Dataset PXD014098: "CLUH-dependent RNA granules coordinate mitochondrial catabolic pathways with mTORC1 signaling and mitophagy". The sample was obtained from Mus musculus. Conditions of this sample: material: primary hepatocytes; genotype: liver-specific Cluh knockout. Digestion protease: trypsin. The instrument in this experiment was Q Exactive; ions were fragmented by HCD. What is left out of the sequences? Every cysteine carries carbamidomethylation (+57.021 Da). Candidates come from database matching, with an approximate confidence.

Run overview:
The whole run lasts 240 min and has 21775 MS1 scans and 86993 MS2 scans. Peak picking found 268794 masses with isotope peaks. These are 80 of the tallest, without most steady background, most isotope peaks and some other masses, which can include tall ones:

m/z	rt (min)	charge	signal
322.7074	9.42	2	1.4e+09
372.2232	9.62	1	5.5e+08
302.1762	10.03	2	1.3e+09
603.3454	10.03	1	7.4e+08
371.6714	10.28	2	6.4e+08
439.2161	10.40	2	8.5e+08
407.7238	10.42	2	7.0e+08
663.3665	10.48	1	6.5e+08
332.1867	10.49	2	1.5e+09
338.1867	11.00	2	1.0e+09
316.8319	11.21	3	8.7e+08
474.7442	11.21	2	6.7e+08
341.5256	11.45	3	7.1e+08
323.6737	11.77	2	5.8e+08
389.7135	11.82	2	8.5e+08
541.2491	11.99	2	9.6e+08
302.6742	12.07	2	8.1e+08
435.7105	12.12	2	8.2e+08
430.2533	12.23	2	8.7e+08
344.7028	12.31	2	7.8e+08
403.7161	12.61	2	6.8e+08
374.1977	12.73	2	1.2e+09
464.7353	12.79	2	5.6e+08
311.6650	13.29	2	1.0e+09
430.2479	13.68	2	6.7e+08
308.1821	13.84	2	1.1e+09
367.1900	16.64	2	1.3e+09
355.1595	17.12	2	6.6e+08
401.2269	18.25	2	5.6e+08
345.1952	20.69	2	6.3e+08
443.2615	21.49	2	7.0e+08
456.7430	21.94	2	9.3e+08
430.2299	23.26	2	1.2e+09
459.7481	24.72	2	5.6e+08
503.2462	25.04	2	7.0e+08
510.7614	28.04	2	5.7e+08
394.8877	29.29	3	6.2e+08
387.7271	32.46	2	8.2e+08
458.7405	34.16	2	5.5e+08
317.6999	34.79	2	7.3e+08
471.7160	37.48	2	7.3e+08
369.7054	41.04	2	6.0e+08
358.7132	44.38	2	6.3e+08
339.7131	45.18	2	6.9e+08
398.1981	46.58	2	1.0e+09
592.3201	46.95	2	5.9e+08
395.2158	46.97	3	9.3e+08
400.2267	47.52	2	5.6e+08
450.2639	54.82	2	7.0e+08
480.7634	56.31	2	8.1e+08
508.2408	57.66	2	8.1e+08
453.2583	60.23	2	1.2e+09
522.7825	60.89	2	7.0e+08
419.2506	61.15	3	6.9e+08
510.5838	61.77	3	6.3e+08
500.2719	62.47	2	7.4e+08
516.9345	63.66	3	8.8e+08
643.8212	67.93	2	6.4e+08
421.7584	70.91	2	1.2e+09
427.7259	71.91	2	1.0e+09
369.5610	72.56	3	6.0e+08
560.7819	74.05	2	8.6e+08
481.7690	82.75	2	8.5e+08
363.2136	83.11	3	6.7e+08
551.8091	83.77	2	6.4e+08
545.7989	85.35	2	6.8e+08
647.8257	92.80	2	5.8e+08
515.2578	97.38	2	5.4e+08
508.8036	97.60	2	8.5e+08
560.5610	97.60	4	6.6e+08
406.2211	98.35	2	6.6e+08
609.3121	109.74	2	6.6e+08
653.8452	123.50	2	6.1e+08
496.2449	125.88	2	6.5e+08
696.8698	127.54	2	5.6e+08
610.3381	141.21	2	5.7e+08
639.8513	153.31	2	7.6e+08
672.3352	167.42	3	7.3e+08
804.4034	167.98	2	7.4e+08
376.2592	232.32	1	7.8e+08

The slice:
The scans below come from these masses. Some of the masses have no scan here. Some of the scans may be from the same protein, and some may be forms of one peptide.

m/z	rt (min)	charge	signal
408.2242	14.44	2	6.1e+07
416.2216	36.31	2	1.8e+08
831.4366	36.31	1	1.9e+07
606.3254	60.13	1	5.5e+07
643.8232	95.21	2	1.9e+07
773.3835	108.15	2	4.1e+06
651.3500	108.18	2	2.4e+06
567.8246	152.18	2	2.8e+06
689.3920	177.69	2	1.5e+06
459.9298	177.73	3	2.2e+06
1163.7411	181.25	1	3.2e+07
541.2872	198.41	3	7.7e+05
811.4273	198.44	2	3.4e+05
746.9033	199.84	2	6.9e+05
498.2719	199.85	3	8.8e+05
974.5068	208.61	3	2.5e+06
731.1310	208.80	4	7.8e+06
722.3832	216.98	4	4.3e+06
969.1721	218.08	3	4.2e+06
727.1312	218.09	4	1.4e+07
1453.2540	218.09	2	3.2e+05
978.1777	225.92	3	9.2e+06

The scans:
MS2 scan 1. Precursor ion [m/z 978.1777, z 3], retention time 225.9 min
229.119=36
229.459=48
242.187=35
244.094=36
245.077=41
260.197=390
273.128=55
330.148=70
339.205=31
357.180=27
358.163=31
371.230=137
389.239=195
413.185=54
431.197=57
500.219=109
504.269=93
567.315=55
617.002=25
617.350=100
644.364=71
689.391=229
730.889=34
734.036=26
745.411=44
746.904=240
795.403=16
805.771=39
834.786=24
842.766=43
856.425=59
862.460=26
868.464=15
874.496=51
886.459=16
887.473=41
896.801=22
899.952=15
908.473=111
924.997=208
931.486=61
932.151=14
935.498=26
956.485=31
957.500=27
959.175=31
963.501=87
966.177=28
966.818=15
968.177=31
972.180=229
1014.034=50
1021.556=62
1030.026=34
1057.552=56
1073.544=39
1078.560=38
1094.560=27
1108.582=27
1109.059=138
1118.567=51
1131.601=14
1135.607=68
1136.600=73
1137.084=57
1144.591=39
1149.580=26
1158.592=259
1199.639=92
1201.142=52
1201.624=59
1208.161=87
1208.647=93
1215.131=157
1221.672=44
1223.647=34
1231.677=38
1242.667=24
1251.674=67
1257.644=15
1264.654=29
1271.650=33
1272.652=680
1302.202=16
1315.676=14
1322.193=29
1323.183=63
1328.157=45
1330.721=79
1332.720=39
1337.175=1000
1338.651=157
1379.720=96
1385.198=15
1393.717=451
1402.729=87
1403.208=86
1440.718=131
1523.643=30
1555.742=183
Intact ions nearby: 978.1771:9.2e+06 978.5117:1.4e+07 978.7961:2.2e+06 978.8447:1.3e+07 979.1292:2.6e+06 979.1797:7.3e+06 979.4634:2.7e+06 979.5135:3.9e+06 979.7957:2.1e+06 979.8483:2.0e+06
Identified fragments:
* 229.12 = ID internal
* 242.19 = y2-H2O
* 245.08 = ED internal
* 260.20 = y2
* 273.13 = b2
* 330.15 = b3
* 339.21 = PLQ internal
* 357.18 = QID internal
* 358.16 = LDE internal
* 371.23 = y3-H2O
* 389.24 = y3
* 413.19 = b4-H2O
* 431.20 = b4
* 500.22 = b5-H2O
* 504.27 = y4
* 567.32 = PLQID internal
* 617.35 = y5
* 689.39 = y12++
* 746.90 = y13++
* 856.43 = b8
* 868.46 = y23+++
* 874.50 = y8
* 887.47 = y24+++
* 899.95 = b16++
* 925.00 = y16++
* 956.49 = b17++
* 972.18 = p-H2O+++
* 1021.56 = y9
* 1030.03 = b18++
* 1073.54 = b19++
* 1094.56 = y19-NH3++
* 1109.06 = b20++
* 1149.58 = b21-H2O++
* 1158.59 = b21++
* 1199.64 = y21-NH3++
* 1208.16 = y21++
* 1215.13 = b22++
* 1221.67 = y11
* 1242.67 = y22-H2O++
* 1251.67 = y22++
* 1272.65 = b23++
* 1302.20 = y23++
* 1322.19 = y24-NH3++
* 1328.16 = b24-H2O++
* 1330.72 = y24++
* 1337.18 = b24++
* 1385.20 = b25-NH3++
* 1393.72 = b25++
* 1440.72 = b13
* 1555.74 = b14
Sequence: (+27.99)-IMGTSPLQIDRAEDRSIFSAVLDELK (80%)
From: Carbamoyl-phosphate synthase [ammonia], mitochondrial (Cps1, Q8C196), if the peptide is right

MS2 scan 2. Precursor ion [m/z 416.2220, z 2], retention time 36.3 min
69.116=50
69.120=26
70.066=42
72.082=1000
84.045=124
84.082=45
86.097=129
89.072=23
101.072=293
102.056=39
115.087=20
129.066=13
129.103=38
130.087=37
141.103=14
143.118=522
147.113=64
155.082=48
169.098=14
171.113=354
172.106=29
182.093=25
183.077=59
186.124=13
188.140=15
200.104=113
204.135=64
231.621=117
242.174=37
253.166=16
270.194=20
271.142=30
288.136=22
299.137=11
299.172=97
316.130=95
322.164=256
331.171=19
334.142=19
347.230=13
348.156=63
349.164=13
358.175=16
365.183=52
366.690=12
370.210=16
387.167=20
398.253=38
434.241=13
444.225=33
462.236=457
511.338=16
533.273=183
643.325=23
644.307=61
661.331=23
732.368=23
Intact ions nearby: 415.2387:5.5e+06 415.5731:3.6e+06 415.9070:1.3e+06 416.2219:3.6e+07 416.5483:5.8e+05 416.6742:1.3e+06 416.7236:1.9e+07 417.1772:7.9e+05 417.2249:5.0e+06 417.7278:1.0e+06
Identified fragments:
* 70.07 = immonium P
* 72.08 = immonium V
* 84.05 = immonium Q-NH3
* 84.08 = immonium K-NH3
* 101.07 = immonium Q
* 129.10 = y1-H2O
* 130.09 = y1-NH3
* 141.10 = AP-CO internal
* 143.12 = a2
* 147.11 = y1
* 169.10 = AP internal
* 171.11 = b2
* 200.10 = AQ internal
* 271.14 = AQA internal
* 288.14 = PW(+31.99)-CO internal
* 299.17 = b3
* 316.13 = PW(+31.99) internal
* 331.17 = y5++
* 348.16 = y2-NH3
* 358.18 = y6-NH3++
* 365.18 = y2
* 366.69 = y6++
* 370.21 = b4
* 387.17 = APW(+31.99) internal
* 444.23 = y3-H2O
* 462.24 = y3
* 533.27 = y4
* 644.31 = y5-NH3
* 661.33 = y5
* 732.37 = y6
Sequence: VAQAPW(+31.99)K (90%)
From: Carbamoyl-phosphate synthase [ammonia], mitochondrial (Cps1, Q8C196)

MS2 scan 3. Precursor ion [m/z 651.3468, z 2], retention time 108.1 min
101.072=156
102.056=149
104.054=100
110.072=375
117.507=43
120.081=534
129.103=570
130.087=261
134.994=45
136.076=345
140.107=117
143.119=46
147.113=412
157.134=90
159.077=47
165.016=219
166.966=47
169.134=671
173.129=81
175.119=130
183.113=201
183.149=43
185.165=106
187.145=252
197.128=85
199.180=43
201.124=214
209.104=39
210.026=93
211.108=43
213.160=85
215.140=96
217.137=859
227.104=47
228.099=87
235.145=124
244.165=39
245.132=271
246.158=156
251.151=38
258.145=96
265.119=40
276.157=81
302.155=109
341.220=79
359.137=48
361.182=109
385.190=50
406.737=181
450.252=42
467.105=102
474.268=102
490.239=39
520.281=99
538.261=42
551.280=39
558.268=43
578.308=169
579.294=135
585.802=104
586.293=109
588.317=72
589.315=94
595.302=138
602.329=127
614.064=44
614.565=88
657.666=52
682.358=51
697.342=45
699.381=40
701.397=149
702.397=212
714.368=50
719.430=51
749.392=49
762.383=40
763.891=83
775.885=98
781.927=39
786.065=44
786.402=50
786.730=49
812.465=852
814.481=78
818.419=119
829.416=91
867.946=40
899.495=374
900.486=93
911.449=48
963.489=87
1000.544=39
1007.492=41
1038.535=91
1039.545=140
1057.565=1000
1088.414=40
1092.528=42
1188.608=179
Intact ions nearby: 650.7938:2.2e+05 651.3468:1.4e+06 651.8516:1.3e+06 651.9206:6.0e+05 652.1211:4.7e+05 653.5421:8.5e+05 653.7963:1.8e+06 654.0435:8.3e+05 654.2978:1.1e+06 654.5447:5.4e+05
Identified fragments:
* 101.07 = immonium Q
* 104.05 = immonium M
* 217.14 = a2
* 245.13 = b2
* 246.16 = y2
* 302.16 = b3
* 361.18 = y3
* 385.19 = b4-H2O
* 406.74 = y7++
* 450.25 = y8++
* 474.27 = y4
* 490.24 = b5
* 520.28 = y10-H2O++
* 585.80 = y11-H2O++
* 586.29 = y11-NH3++
* 602.33 = y5
* 682.36 = b7-H2O
* 812.47 = y7
* 899.50 = y8
* 1000.54 = y9
* 1038.54 = b10-H2O
* 1039.55 = y10-H2O
* 1057.57 = y10
* 1188.61 = y11
Sequence: IMGTSPLQIDRA (99%)
From: Carbamoyl-phosphate synthase [ammonia], mitochondrial (Cps1, Q8C196)

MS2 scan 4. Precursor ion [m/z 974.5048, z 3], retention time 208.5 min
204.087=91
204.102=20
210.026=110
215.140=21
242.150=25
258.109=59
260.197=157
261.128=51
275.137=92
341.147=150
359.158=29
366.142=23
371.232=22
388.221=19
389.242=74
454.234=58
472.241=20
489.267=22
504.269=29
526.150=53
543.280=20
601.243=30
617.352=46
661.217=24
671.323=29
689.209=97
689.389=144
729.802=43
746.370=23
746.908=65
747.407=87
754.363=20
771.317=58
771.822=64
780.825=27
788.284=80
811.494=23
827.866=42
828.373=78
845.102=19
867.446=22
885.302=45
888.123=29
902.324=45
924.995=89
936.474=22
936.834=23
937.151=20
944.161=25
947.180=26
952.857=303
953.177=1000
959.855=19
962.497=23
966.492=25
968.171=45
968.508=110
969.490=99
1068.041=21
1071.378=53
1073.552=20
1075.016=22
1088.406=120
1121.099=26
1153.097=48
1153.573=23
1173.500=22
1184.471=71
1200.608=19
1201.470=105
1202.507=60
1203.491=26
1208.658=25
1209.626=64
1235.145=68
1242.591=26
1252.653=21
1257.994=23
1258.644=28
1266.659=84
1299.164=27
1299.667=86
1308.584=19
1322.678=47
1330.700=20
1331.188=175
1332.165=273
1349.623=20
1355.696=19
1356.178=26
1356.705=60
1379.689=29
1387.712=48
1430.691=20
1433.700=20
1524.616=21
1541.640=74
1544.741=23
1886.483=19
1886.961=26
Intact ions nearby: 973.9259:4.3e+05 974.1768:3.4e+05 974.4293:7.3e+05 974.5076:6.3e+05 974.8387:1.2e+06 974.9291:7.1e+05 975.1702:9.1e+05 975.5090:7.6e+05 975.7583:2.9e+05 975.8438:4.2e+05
Identified fragments:
* 260.20 = y2
* 261.13 = b2
* 371.23 = y3-H2O
* 389.24 = y3
* 504.27 = y4
* 617.35 = y5
* 689.39 = y12++
* 746.91 = y13++
* 747.41 = y13++ M+1
* 828.37 = b8-NH3
* 925.00 = y16++
* 953.18 = p-CH4SO+++
* 968.51 = p-H2O+++
* 1068.04 = b19++
* 1153.10 = b21++
* 1200.61 = b22-H2O++
* 1208.66 = y21++
* 1209.63 = b22++
* 1258.64 = b23-NH3++
* 1322.68 = y24-NH3++
* 1331.19 = y24++
* 1379.69 = b25-NH3++
* 1544.74 = b14
Sequence: IM(+15.99)GTSPLQ(+0.98)IDRAEDRSIFSAVLDELK (80%)
From: Carbamoyl-phosphate synthase [ammonia], mitochondrial (Cps1, Q8C196), if the peptide is right

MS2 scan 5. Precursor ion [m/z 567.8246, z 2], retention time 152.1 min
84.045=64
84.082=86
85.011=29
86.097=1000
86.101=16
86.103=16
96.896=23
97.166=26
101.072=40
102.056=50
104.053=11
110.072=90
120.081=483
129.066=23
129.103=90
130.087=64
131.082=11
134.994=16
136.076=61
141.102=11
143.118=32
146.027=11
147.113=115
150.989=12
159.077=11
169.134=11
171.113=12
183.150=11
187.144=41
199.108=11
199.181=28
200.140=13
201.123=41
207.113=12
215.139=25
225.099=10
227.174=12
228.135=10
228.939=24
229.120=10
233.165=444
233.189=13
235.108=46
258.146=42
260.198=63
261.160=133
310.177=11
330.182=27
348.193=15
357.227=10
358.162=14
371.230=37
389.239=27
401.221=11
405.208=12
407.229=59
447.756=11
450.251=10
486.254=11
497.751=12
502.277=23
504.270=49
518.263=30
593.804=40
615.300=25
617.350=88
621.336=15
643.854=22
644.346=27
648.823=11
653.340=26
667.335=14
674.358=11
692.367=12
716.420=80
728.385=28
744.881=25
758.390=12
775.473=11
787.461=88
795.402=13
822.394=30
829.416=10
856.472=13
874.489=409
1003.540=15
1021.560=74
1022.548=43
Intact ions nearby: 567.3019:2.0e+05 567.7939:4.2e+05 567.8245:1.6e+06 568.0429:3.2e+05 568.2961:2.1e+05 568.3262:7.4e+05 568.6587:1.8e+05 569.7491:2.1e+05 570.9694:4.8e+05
Identified fragments:
* 84.05 = immonium E-H2O
* 84.08 = immonium K-NH3
* 86.10 = immonium L/I
* 102.06 = immonium E
* 120.08 = immonium F
* 129.10 = y1-H2O
* 130.09 = y1-NH3
* 131.08 = SA-CO internal
* 143.12 = AV-CO internal
* 147.11 = y1
* 159.08 = SA internal
* 171.11 = AV internal
* 201.12 = LD-CO internal
* 207.11 = FS-CO internal
* 229.12 = LD internal
* 233.17 = a2
* 235.11 = FS internal
* 258.15 = SAV internal
* 260.20 = y2
* 261.16 = b2
* 330.18 = b3-H2O
* 348.19 = b3
* 358.16 = LDE internal
* 371.23 = y3-H2O
* 389.24 = y3
* 401.22 = b4-H2O
* 486.25 = y4-H2O
* 502.28 = y9-H2O++
* 504.27 = y4
* 617.35 = y5
* 716.42 = y6
* 787.46 = y7
* 856.47 = y8-H2O
* 874.49 = y8
* 1003.54 = y9-H2O
* 1021.56 = y9
Sequence: IFSAVLDELK (99%)
From: Carbamoyl-phosphate synthase [ammonia], mitochondrial (Cps1, Q8C196)

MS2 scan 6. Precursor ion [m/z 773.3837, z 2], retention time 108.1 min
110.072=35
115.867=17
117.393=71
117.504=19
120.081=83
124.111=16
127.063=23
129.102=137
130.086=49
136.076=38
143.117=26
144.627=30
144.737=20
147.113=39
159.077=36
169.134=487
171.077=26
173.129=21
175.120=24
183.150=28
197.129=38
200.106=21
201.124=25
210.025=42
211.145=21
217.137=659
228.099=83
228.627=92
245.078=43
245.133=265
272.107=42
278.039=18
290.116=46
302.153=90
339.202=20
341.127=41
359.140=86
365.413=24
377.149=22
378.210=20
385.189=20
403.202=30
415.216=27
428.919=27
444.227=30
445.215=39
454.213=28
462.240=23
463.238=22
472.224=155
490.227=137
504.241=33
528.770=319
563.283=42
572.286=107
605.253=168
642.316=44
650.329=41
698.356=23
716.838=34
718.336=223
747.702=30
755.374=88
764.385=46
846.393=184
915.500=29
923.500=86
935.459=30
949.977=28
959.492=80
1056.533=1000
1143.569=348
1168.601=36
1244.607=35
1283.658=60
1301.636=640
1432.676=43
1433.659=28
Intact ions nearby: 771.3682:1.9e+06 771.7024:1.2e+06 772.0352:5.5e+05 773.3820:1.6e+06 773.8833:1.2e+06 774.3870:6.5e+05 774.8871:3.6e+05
Against scan 3, the neutral mass is about 244.07 Da heavier. The peaks in common include scan 3's b2, b3 and b5. Moved by the same mass, divided by the ion's charge: scan 3's y3 to 605.25 (y5 here), y4 to 718.34 (y6 here), y5 to 846.39 (y7 here), y7++ to 528.77 (y9++ here), y8 to 1143.57 (y10 here).
Identified fragments:
* 159.08 = GT internal
* 183.15 = PL-CO internal
* 211.15 = PL internal
* 217.14 = a2
* 245.08 = y2-H2O
* 245.13 = b2
* 272.11 = MGT-H2O internal
* 290.12 = MGT internal
* 302.15 = b3
* 339.20 = PLQ internal
* 377.15 = MGTS internal
* 385.19 = b4-H2O
* 403.20 = b4
* 462.24 = a5
* 472.22 = b5-H2O
* 490.23 = b5
* 528.77 = y9++
* 563.28 = y10-H2O++
* 572.29 = y10++
* 605.25 = y5
* 642.32 = y12-H2O++
* 698.36 = b13-NH3++
* 716.84 = y13++
* 718.34 = y6
* 764.39 = p-H2O++
* 846.39 = y7
* 923.50 = b9-H2O
* 959.49 = y8
* 1056.53 = b10
* 1143.57 = y10
* 1244.61 = y11
* 1283.66 = b12
* 1301.64 = y12
* 1432.68 = y13
Sequence: IMGTSPLQIDRAED (99%)
From: Carbamoyl-phosphate synthase [ammonia], mitochondrial (Cps1, Q8C196)

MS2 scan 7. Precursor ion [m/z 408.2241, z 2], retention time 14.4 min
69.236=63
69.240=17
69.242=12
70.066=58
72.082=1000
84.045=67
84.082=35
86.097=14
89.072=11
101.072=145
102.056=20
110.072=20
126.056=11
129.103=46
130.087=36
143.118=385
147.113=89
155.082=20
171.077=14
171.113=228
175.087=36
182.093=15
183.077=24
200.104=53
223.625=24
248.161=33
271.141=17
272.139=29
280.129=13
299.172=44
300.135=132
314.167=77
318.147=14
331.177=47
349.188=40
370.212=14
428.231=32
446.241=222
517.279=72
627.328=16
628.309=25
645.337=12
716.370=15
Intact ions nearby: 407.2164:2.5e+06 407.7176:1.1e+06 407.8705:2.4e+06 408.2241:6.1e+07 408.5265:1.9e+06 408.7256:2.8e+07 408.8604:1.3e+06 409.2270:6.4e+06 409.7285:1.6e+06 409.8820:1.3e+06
Compared with scan 2, the neutral mass is about 16.00 Da lighter. The peaks in common include that scan's b2, b3, b4 and y1. Shifted by that mass: scan 2's y2 to 349.19, y3 to 446.24, y4 to 517.28, y5 to 645.34, y6 to 716.37.
Identified fragments:
* 70.07 = immonium P
* 72.08 = immonium V
* 84.05 = immonium Q-NH3
* 84.08 = immonium K-NH3
* 101.07 = immonium Q
* 129.10 = y1-H2O
* 130.09 = y1-NH3
* 143.12 = a2
* 147.11 = y1
* 171.11 = b2
* 200.10 = AQ internal
* 271.14 = AQA internal
* 272.14 = PW(+15.99)-CO internal
* 299.17 = b3
* 300.14 = PW(+15.99) internal
* 331.18 = y2-H2O
* 349.19 = y2
* 370.21 = b4
* 428.23 = y3-H2O
* 446.24 = y3
* 517.28 = y4
* 628.31 = y5-NH3
* 645.34 = y5
* 716.37 = y6
Sequence: VAQAPW(+15.99)K (75%)
From: Carbamoyl-phosphate synthase [ammonia], mitochondrial (Cps1, Q8C196), if the peptide is right

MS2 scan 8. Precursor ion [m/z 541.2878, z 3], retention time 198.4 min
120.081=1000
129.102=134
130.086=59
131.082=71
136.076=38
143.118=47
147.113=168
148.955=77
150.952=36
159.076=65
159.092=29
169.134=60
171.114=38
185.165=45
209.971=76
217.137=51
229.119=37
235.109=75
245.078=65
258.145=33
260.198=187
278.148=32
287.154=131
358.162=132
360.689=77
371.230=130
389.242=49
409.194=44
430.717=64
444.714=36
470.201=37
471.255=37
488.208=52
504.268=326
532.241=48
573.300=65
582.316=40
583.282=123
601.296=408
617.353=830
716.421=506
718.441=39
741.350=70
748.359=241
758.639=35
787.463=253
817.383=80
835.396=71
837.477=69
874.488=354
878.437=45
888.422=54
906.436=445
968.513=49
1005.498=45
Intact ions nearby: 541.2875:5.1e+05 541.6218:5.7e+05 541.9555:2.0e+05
Against scan 5, this peptide measures about 487.21 Da heavier. Recurring here: that scan's y1, y2, y3, y4, y5, y6, y7 and y8. Moved by the same mass: scan 5's b2 to 748.36 (b6 here), b3 to 835.40 (b7 here).
Identified fragments:
* 120.08 = immonium F
* 129.10 = y1-H2O
* 130.09 = y1-NH3
* 131.08 = SA-CO internal
* 143.12 = AV-CO internal
* 147.11 = y1
* 159.08 = SA internal
* 171.11 = AV internal
* 229.12 = LD internal
* 235.11 = FS internal
* 245.08 = b2
* 258.15 = SAV internal
* 260.20 = y2
* 358.16 = LDE internal
* 371.23 = y3-H2O
* 389.24 = y3
* 409.19 = b7-H2O++
* 444.71 = b8-H2O++
* 470.20 = b4-H2O
* 488.21 = b4
* 504.27 = y4
* 573.30 = a5
* 583.28 = b5-H2O
* 601.30 = b5
* 617.35 = y5
* 716.42 = y6
* 748.36 = b6
* 787.46 = y7
* 817.38 = b7-H2O
* 835.40 = b7
* 874.49 = y8
* 878.44 = a8
* 888.42 = b8-H2O
* 906.44 = b8
* 1005.50 = b9
Sequence: EDRSIFSAVLDELK (99%)
From: Carbamoyl-phosphate synthase [ammonia], mitochondrial (Cps1, Q8C196)

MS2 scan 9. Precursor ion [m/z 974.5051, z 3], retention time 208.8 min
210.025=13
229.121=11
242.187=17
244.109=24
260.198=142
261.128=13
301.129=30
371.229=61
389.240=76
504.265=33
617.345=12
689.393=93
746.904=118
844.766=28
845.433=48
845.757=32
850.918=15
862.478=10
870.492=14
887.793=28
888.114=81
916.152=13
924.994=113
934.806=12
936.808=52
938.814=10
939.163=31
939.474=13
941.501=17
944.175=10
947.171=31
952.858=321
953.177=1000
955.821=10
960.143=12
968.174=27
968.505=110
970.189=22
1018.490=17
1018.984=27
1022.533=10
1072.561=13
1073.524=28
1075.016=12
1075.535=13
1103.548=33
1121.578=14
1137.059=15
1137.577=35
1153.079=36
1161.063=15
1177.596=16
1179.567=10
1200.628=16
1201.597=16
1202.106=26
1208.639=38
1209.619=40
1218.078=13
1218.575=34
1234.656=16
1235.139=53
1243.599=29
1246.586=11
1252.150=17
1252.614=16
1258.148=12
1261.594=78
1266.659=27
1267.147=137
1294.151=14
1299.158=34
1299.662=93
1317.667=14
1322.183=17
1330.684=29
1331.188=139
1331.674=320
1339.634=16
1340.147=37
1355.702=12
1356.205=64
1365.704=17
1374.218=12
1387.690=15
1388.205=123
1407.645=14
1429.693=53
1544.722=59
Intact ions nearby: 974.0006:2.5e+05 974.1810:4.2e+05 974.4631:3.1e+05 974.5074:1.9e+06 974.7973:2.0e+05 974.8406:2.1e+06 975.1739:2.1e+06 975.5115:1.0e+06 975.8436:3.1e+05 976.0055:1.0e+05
Relative to scan 8, the neutral mass is about 1299.65 Da heavier. Recurring here: scan 8's y2, y3, y4 and y5. Shifted by that mass: scan 8's b2 to 1544.72 (b14 here).
Identified fragments:
* 229.12 = ID internal
* 242.19 = y2-H2O
* 260.20 = y2
* 261.13 = b2
* 371.23 = y3-H2O
* 389.24 = y3
* 504.27 = y4
* 617.35 = y5
* 689.39 = y12++
* 746.90 = y13++
* 850.92 = b15++
* 887.79 = y24+++
* 924.99 = y16++
* 936.81 = y25+++
* 968.51 = p-H2O+++
* 1073.52 = b10
* 1103.55 = b20++
* 1153.08 = b21++
* 1200.63 = b22-H2O++
* 1208.64 = y21++
* 1209.62 = b22++
* 1252.15 = y22++
* 1258.15 = b23-H2O++
* 1267.15 = b23++
* 1294.15 = y23-NH3++
* 1322.18 = y24-H2O++
* 1331.19 = y24++
* 1331.67 = b24++
* 1365.70 = b13-CH4SO
* 1388.21 = b25++
* 1429.69 = b13
* 1544.72 = b14
Sequence: IM(+15.99)GTSPLQ(+0.98)IDRAEDRSIFSAVLDELK (90%)
From: Carbamoyl-phosphate synthase [ammonia], mitochondrial (Cps1, Q8C196)

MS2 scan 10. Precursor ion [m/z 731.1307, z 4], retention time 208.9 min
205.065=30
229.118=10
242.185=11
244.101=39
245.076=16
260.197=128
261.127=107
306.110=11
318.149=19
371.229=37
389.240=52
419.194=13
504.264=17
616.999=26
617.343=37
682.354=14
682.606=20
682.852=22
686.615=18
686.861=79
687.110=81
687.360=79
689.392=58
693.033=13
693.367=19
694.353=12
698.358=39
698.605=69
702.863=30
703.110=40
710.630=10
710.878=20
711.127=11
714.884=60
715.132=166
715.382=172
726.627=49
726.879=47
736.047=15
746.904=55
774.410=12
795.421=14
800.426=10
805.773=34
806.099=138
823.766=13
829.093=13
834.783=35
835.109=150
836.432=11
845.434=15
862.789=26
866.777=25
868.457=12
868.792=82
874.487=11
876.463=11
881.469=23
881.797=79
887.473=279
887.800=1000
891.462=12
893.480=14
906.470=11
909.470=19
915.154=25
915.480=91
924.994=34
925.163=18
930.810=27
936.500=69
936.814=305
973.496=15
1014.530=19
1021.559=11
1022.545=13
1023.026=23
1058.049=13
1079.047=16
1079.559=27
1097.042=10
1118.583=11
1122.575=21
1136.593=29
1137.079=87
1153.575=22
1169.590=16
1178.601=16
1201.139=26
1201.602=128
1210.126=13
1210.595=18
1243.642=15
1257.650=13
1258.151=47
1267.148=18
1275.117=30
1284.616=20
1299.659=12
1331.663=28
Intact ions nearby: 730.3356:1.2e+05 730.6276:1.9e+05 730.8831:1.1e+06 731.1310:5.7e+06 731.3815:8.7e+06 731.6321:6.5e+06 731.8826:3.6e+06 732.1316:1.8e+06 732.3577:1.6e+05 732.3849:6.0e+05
Same neutral mass as scan 9, in a different charge state and at about the same time. Recurring here: scan 9's y3, y4, y5, y12++, y13++, y16++, y24+++ and y25+++.
Identified fragments:
* 205.07 = M(+15.99)G internal
* 229.12 = ID internal
* 242.19 = y2-H2O
* 245.08 = ED internal
* 260.20 = y2
* 261.13 = b2
* 306.11 = M(+15.99)GT internal
* 318.15 = b3
* 371.23 = y3-H2O
* 389.24 = y3
* 419.19 = b4
* 504.26 = y4
* 617.00 = y16+++
* 617.34 = y5
* 689.39 = y12++
* 693.03 = y18+++
* 693.37 = y18+++ M+1
* 698.36 = b7-H2O
* 702.86 = y25++++
* 703.11 = y25++++ M+1
* 715.13 = p-CH4SO++++
* 715.38 = p-CH4SO++++ M+1
* 726.63 = p-H2O++++
* 726.88 = p-NH3++++
* 736.05 = y19+++
* 746.90 = y13++
* 806.10 = y21+++
* 835.11 = y22+++
* 868.79 = y23+++
* 874.49 = y8
* 887.80 = y24+++
* 924.99 = y16++
* 936.81 = y25+++
* 973.50 = y17-H2O++
* 1021.56 = y9
* 1243.64 = y22-NH3++
* 1267.15 = b23++
* 1331.66 = b24++
Sequence: IM(+15.99)GTSPLQ(+0.98)IDRAEDRSIFSAVLDELK (70%); IM(+15.99)GTSPLQIDRAEDRSIFSAVLDELK as its M+1 isotope (25%)
Either deamidation, or the instrument picked a heavier isotope.
From: Carbamoyl-phosphate synthase [ammonia], mitochondrial (Cps1, Q8C196)

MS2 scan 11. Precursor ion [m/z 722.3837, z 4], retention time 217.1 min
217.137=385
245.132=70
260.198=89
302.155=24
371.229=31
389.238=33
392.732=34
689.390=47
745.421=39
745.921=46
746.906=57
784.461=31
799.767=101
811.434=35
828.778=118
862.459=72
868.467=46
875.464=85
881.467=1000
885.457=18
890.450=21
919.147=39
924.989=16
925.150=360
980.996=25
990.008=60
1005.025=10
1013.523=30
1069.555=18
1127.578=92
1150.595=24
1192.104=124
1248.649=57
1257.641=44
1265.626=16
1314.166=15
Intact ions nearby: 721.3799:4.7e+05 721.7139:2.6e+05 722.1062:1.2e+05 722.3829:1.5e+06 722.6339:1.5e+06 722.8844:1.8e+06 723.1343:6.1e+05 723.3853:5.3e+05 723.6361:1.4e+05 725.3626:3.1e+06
Identified fragments:
* 217.14 = a2
* 245.13 = b2
* 260.20 = y2
* 302.16 = b3
* 371.23 = y3-H2O
* 389.24 = y3
* 689.39 = y12++
* 746.91 = y13++
* 799.77 = y21+++
* 811.43 = y14++
* 828.78 = y22+++
* 862.46 = y23+++
* 881.47 = y24+++
* 924.99 = y16++
* 925.15 = y25+++
* 1248.65 = b12-NH3
* 1314.17 = b24++
Sequence: IMGTSPLQID(-18.01)RAEDRSIFSAVLDELK (45%); IMGTS(-18.01)PLQIDRAEDRSIFSAVLDELK (15%); IMGT(-18.01)SPLQIDRAEDRSIFSAVLDELK (15%)
These differ only in where the modification sits.
From: Carbamoyl-phosphate synthase [ammonia], mitochondrial (Cps1, Q8C196), if the peptide is right

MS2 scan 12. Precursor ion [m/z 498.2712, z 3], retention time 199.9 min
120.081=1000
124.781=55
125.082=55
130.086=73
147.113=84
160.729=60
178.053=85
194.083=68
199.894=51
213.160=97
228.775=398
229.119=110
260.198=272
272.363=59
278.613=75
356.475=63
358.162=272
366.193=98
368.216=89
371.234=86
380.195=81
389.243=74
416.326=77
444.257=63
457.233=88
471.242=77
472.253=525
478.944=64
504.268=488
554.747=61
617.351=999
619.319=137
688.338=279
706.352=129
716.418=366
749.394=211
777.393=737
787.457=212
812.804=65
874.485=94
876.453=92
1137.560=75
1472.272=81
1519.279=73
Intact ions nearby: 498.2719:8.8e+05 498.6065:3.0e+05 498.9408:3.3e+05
Against scan 8, the neutral mass is about 129.05 Da lighter. Recurring here: that scan's y1, y2, y3, y4, y5, y6, y7 and y8. Moved by the same mass: that scan's b5 to 472.25 (b4 here), b6 to 619.32 (b5 here), b7 to 706.35 (b6 here), b8 to 777.39 (b7 here), b9 to 876.45 (b8 here).
Identified fragments:
* 120.08 = immonium F
* 130.09 = y1-NH3
* 147.11 = y1
* 213.16 = VL internal
* 229.12 = LD internal
* 260.20 = y2
* 358.16 = LDE internal
* 371.23 = y3-H2O
* 380.20 = b7-H2O++
* 389.24 = y3
* 444.26 = a4
* 457.23 = VLDE internal
* 471.24 = LDEL internal
* 472.25 = b4
* 504.27 = y4
* 617.35 = y5
* 619.32 = b5
* 688.34 = b6-H2O
* 706.35 = b6
* 716.42 = y6
* 749.39 = a7
* 777.39 = b7
* 787.46 = y7
* 874.49 = y8
* 876.45 = b8
Sequence: DRSIFSAVLDELK (99%)
From: Carbamoyl-phosphate synthase [ammonia], mitochondrial (Cps1, Q8C196)

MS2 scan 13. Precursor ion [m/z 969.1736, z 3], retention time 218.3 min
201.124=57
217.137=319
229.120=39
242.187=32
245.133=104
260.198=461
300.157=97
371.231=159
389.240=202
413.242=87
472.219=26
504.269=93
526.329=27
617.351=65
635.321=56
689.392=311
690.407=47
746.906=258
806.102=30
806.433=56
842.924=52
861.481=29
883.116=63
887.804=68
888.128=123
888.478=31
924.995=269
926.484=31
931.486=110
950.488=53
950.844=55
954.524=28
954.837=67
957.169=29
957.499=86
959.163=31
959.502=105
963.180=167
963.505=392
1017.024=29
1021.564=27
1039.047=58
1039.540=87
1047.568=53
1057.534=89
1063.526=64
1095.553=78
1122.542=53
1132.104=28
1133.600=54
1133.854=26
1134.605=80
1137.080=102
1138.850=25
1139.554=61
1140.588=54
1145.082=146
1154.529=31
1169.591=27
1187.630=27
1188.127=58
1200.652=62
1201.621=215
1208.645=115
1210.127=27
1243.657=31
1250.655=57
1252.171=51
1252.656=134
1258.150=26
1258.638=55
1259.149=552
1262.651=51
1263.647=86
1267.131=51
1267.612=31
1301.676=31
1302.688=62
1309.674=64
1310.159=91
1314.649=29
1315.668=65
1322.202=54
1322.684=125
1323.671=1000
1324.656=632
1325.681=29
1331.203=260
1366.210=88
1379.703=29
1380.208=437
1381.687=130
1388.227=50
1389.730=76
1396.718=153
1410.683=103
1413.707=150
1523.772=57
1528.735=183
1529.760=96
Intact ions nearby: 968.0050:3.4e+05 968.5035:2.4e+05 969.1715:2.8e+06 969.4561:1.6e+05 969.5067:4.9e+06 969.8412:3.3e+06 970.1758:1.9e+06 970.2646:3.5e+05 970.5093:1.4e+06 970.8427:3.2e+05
Compared with scan 9, this peptide measures about 15.99 Da lighter. The peaks in common include that scan's y5, y12++, y13++, y16++, y21++, y22++, y24++ and y24+++. Moved by the same mass, divided by the ion's charge: scan 9's b2 to 245.13, b10 to 1057.53, b13 to 1413.71, b14 to 1528.74, b15++ to 842.92.
Identified fragments:
* 201.12 = SI internal
* 217.14 = a2
* 229.12 = ID internal
* 242.19 = y2-H2O
* 245.13 = b2
* 260.20 = y2
* 371.23 = y3-H2O
* 389.24 = y3
* 472.22 = b5-H2O
* 504.27 = y4
* 617.35 = y5
* 689.39 = y12++
* 746.91 = y13++
* 842.92 = b15++
* 887.80 = y24+++
* 925.00 = y16++
* 931.49 = y25+++
* 963.18 = p-H2O+++
* 963.51 = p-NH3+++
* 1021.56 = y9
* 1039.05 = y18++
* 1039.54 = y18++ M+1
* 1057.53 = b10
* 1095.55 = b20++
* 1145.08 = b21++
* 1201.62 = b22++
* 1208.65 = y21++
* 1243.66 = y22-NH3++
* 1252.17 = y22++
* 1259.15 = b23++
* 1302.69 = y23++
* 1314.65 = b24-H2O++
* 1322.20 = y24-H2O++
* 1322.68 = y24-NH3++
* 1323.67 = b24++
* 1331.20 = y24++
* 1380.21 = b25++
* 1396.72 = y25++
* 1413.71 = b13
* 1528.74 = b14
Sequence: IMGTSPLQ(+0.98)IDRAEDRSIFSAVLDELK (90%)
From: Carbamoyl-phosphate synthase [ammonia], mitochondrial (Cps1, Q8C196)

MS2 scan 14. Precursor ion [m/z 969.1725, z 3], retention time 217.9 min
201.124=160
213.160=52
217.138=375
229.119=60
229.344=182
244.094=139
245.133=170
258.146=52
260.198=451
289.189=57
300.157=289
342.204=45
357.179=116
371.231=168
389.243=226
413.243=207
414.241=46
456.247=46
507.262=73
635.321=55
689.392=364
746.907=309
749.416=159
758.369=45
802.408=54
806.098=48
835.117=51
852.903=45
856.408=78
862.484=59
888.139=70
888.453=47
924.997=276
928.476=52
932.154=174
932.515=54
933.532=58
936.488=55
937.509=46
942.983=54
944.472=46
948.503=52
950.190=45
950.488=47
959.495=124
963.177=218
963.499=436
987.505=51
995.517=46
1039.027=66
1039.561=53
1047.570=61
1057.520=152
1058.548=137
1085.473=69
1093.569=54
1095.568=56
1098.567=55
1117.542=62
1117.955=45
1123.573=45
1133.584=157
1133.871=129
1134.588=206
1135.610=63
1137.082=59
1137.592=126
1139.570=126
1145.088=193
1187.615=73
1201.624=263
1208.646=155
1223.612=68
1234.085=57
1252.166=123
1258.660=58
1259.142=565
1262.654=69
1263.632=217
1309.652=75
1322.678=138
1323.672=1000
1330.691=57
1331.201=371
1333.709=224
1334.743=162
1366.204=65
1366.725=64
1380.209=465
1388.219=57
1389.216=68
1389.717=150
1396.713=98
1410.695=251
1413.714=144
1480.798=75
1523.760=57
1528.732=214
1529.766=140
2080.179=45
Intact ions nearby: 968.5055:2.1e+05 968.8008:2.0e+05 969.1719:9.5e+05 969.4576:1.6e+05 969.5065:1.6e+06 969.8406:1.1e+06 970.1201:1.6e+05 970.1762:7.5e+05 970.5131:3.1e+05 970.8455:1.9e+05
Same precursor as scan 13 and at about the same time. Shared peaks include that scan's y3, y12++, y13++, y16++, y21++, y22++, y24++ and y25++.
Identified fragments:
* 201.12 = SI internal
* 213.16 = VL internal
* 217.14 = a2
* 229.12 = ID internal
* 245.13 = b2
* 258.15 = SAV internal
* 260.20 = y2
* 371.23 = y3-H2O
* 389.24 = y3
* 689.39 = y12++
* 746.91 = y13++
* 925.00 = y16++
* 942.98 = b17++
* 963.18 = p-H2O+++
* 963.50 = p-NH3+++
* 1057.52 = b10
* 1095.57 = b20++
* 1145.09 = b21++
* 1201.62 = b22++
* 1208.65 = y21++
* 1252.17 = y22++
* 1259.14 = b23++
* 1322.68 = y24-NH3++
* 1323.67 = b24++
* 1331.20 = y24++
* 1380.21 = b25++
* 1388.22 = y25-NH3++
* 1396.71 = y25++
* 1413.71 = b13
* 1528.73 = b14
Sequence: IMGTSPLQ(+0.98)IDRAEDRSIFSAVLDELK (80%)
From: Carbamoyl-phosphate synthase [ammonia], mitochondrial (Cps1, Q8C196), if the peptide is right

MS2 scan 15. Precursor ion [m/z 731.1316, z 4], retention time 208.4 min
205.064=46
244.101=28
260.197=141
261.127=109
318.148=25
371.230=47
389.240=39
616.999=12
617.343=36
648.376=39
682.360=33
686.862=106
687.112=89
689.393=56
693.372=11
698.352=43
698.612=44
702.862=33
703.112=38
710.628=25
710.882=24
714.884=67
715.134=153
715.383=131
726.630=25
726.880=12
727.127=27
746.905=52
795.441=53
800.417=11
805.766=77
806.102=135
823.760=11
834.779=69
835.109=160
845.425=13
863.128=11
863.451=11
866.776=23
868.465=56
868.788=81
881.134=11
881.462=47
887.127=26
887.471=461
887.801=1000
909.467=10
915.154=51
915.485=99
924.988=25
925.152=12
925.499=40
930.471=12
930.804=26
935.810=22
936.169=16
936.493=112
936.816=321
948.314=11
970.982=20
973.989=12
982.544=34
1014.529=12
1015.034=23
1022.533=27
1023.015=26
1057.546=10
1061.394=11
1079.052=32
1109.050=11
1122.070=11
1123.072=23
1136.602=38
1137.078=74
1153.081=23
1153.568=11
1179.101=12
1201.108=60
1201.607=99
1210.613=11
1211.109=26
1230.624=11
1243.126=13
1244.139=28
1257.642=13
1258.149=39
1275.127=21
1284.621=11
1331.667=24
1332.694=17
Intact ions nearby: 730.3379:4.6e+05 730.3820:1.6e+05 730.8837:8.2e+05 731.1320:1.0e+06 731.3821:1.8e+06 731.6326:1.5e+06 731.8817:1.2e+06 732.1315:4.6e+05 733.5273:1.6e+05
Identified fragments:
* 205.06 = M(+15.99)G internal
* 260.20 = y2
* 261.13 = b2
* 318.15 = b3
* 371.23 = y3-H2O
* 389.24 = y3
* 617.00 = y16+++
* 617.34 = y5
* 689.39 = y12++
* 698.35 = b7-H2O
* 702.86 = y25++++
* 703.11 = y25++++ M+1
* 715.13 = p-CH4SO++++
* 715.38 = p-CH4SO++++ M+1
* 726.63 = p-H2O++++
* 726.88 = p-NH3++++
* 727.13 = p-NH3++++ M+1
* 746.91 = y13++
* 806.10 = y21+++
* 835.11 = y22+++
* 868.79 = y23+++
* 887.80 = y24+++
* 924.99 = y16++
* 936.82 = y25+++
* 973.99 = y17-NH3++
* 1153.08 = b21++
* 1201.11 = b22-NH3++
* 1201.61 = b22-NH3++ M+1
* 1331.67 = b24++
Sequence: IM(+15.99)GTSPLQ(+0.98)IDRAEDRSIFSAVLDELK (35%)
From: Carbamoyl-phosphate synthase [ammonia], mitochondrial (Cps1, Q8C196), if the peptide is right

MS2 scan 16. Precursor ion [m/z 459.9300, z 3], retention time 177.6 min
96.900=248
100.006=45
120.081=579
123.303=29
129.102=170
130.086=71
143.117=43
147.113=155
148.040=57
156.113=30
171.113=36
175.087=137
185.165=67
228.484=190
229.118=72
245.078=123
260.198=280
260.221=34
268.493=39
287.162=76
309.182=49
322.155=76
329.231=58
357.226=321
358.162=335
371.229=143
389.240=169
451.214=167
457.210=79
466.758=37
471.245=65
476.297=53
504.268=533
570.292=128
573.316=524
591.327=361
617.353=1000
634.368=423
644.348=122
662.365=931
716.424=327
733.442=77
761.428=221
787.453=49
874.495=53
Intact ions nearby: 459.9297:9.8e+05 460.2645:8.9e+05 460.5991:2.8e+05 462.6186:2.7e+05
Compared with scan 12, the neutral mass is about 115.02 Da lighter. Shared peaks include scan 12's y1, y2, y3, y4, y5, y6, y7 and y8. Moved by the same mass: scan 12's b4 to 357.23 (b3 here), b6 to 591.33 (b5 here), b7 to 662.37 (b6 here), b8 to 761.43 (b7 here).
Identified fragments:
* 120.08 = immonium F
* 129.10 = y1-H2O
* 130.09 = y1-NH3
* 143.12 = AV-CO internal
* 147.11 = y1
* 171.11 = AV internal
* 229.12 = LD internal
* 245.08 = DE internal
* 260.20 = y2
* 287.16 = b5-H2O++
* 309.18 = y5++
* 329.23 = a3
* 357.23 = b3
* 358.16 = LDE internal
* 371.23 = y3-H2O
* 389.24 = y3
* 471.25 = LDEL internal
* 504.27 = y4
* 573.32 = b5-H2O
* 591.33 = b5
* 617.35 = y5
* 634.37 = a6
* 644.35 = b6-H2O
* 662.37 = b6
* 716.42 = y6
* 733.44 = a7
* 761.43 = b7
* 787.45 = y7
* 874.50 = y8
Sequence: RSIFSAVLDELK (99%)
From: Carbamoyl-phosphate synthase [ammonia], mitochondrial (Cps1, Q8C196)

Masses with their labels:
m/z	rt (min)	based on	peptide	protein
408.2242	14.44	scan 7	VAQAPW(+15.99)K (uncertain)	Cps1, if the peptide is right
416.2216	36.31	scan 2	VAQAPW(+31.99)K	Cps1
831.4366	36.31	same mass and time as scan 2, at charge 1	VAQAPW(+31.99)K	Cps1
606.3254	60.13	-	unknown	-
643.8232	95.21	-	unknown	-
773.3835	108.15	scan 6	IMGTSPLQIDRAED	Cps1
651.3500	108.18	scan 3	IMGTSPLQIDRA	Cps1
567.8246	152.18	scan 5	IFSAVLDELK	Cps1
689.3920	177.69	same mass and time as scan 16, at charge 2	RSIFSAVLDELK	Cps1
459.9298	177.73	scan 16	RSIFSAVLDELK	Cps1
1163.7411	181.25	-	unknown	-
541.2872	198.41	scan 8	EDRSIFSAVLDELK	Cps1
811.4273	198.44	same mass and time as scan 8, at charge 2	EDRSIFSAVLDELK	Cps1
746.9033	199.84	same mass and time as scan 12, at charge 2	DRSIFSAVLDELK	Cps1
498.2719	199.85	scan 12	DRSIFSAVLDELK	Cps1
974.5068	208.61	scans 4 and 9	IM(+15.99)GTSPLQ(+0.98)IDRAEDRSIFSAVLDELK	Cps1
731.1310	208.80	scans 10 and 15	IM(+15.99)GTSPLQ(+0.98)IDRAEDRSIFSAVLDELK (uncertain)	Cps1
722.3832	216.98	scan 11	IMGTSPLQID(-18.01)RAEDRSIFSAVLDELK (only a guess)	Cps1, if the peptide is right
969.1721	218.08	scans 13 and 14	IMGTSPLQ(+0.98)IDRAEDRSIFSAVLDELK	Cps1
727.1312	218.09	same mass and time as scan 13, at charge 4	IMGTSPLQ(+0.98)IDRAEDRSIFSAVLDELK	Cps1
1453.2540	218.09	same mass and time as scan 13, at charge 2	IMGTSPLQ(+0.98)IDRAEDRSIFSAVLDELK	Cps1
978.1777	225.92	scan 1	(+27.99)-IMGTSPLQIDRAEDRSIFSAVLDELK (uncertain)	Cps1, if the peptide is right

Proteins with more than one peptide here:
- Scans 2, 3, 5, 6, 8, 9, 10, 12, 13 and 16: 8 peptides of Carbamoyl-phosphate synthase [ammonia], mitochondrial (Cps1, Q8C196). These scans cover residues 1075-1107 of its 1500 residues. Scans 1, 4, 7, 11, 14 and 15 may belong here too.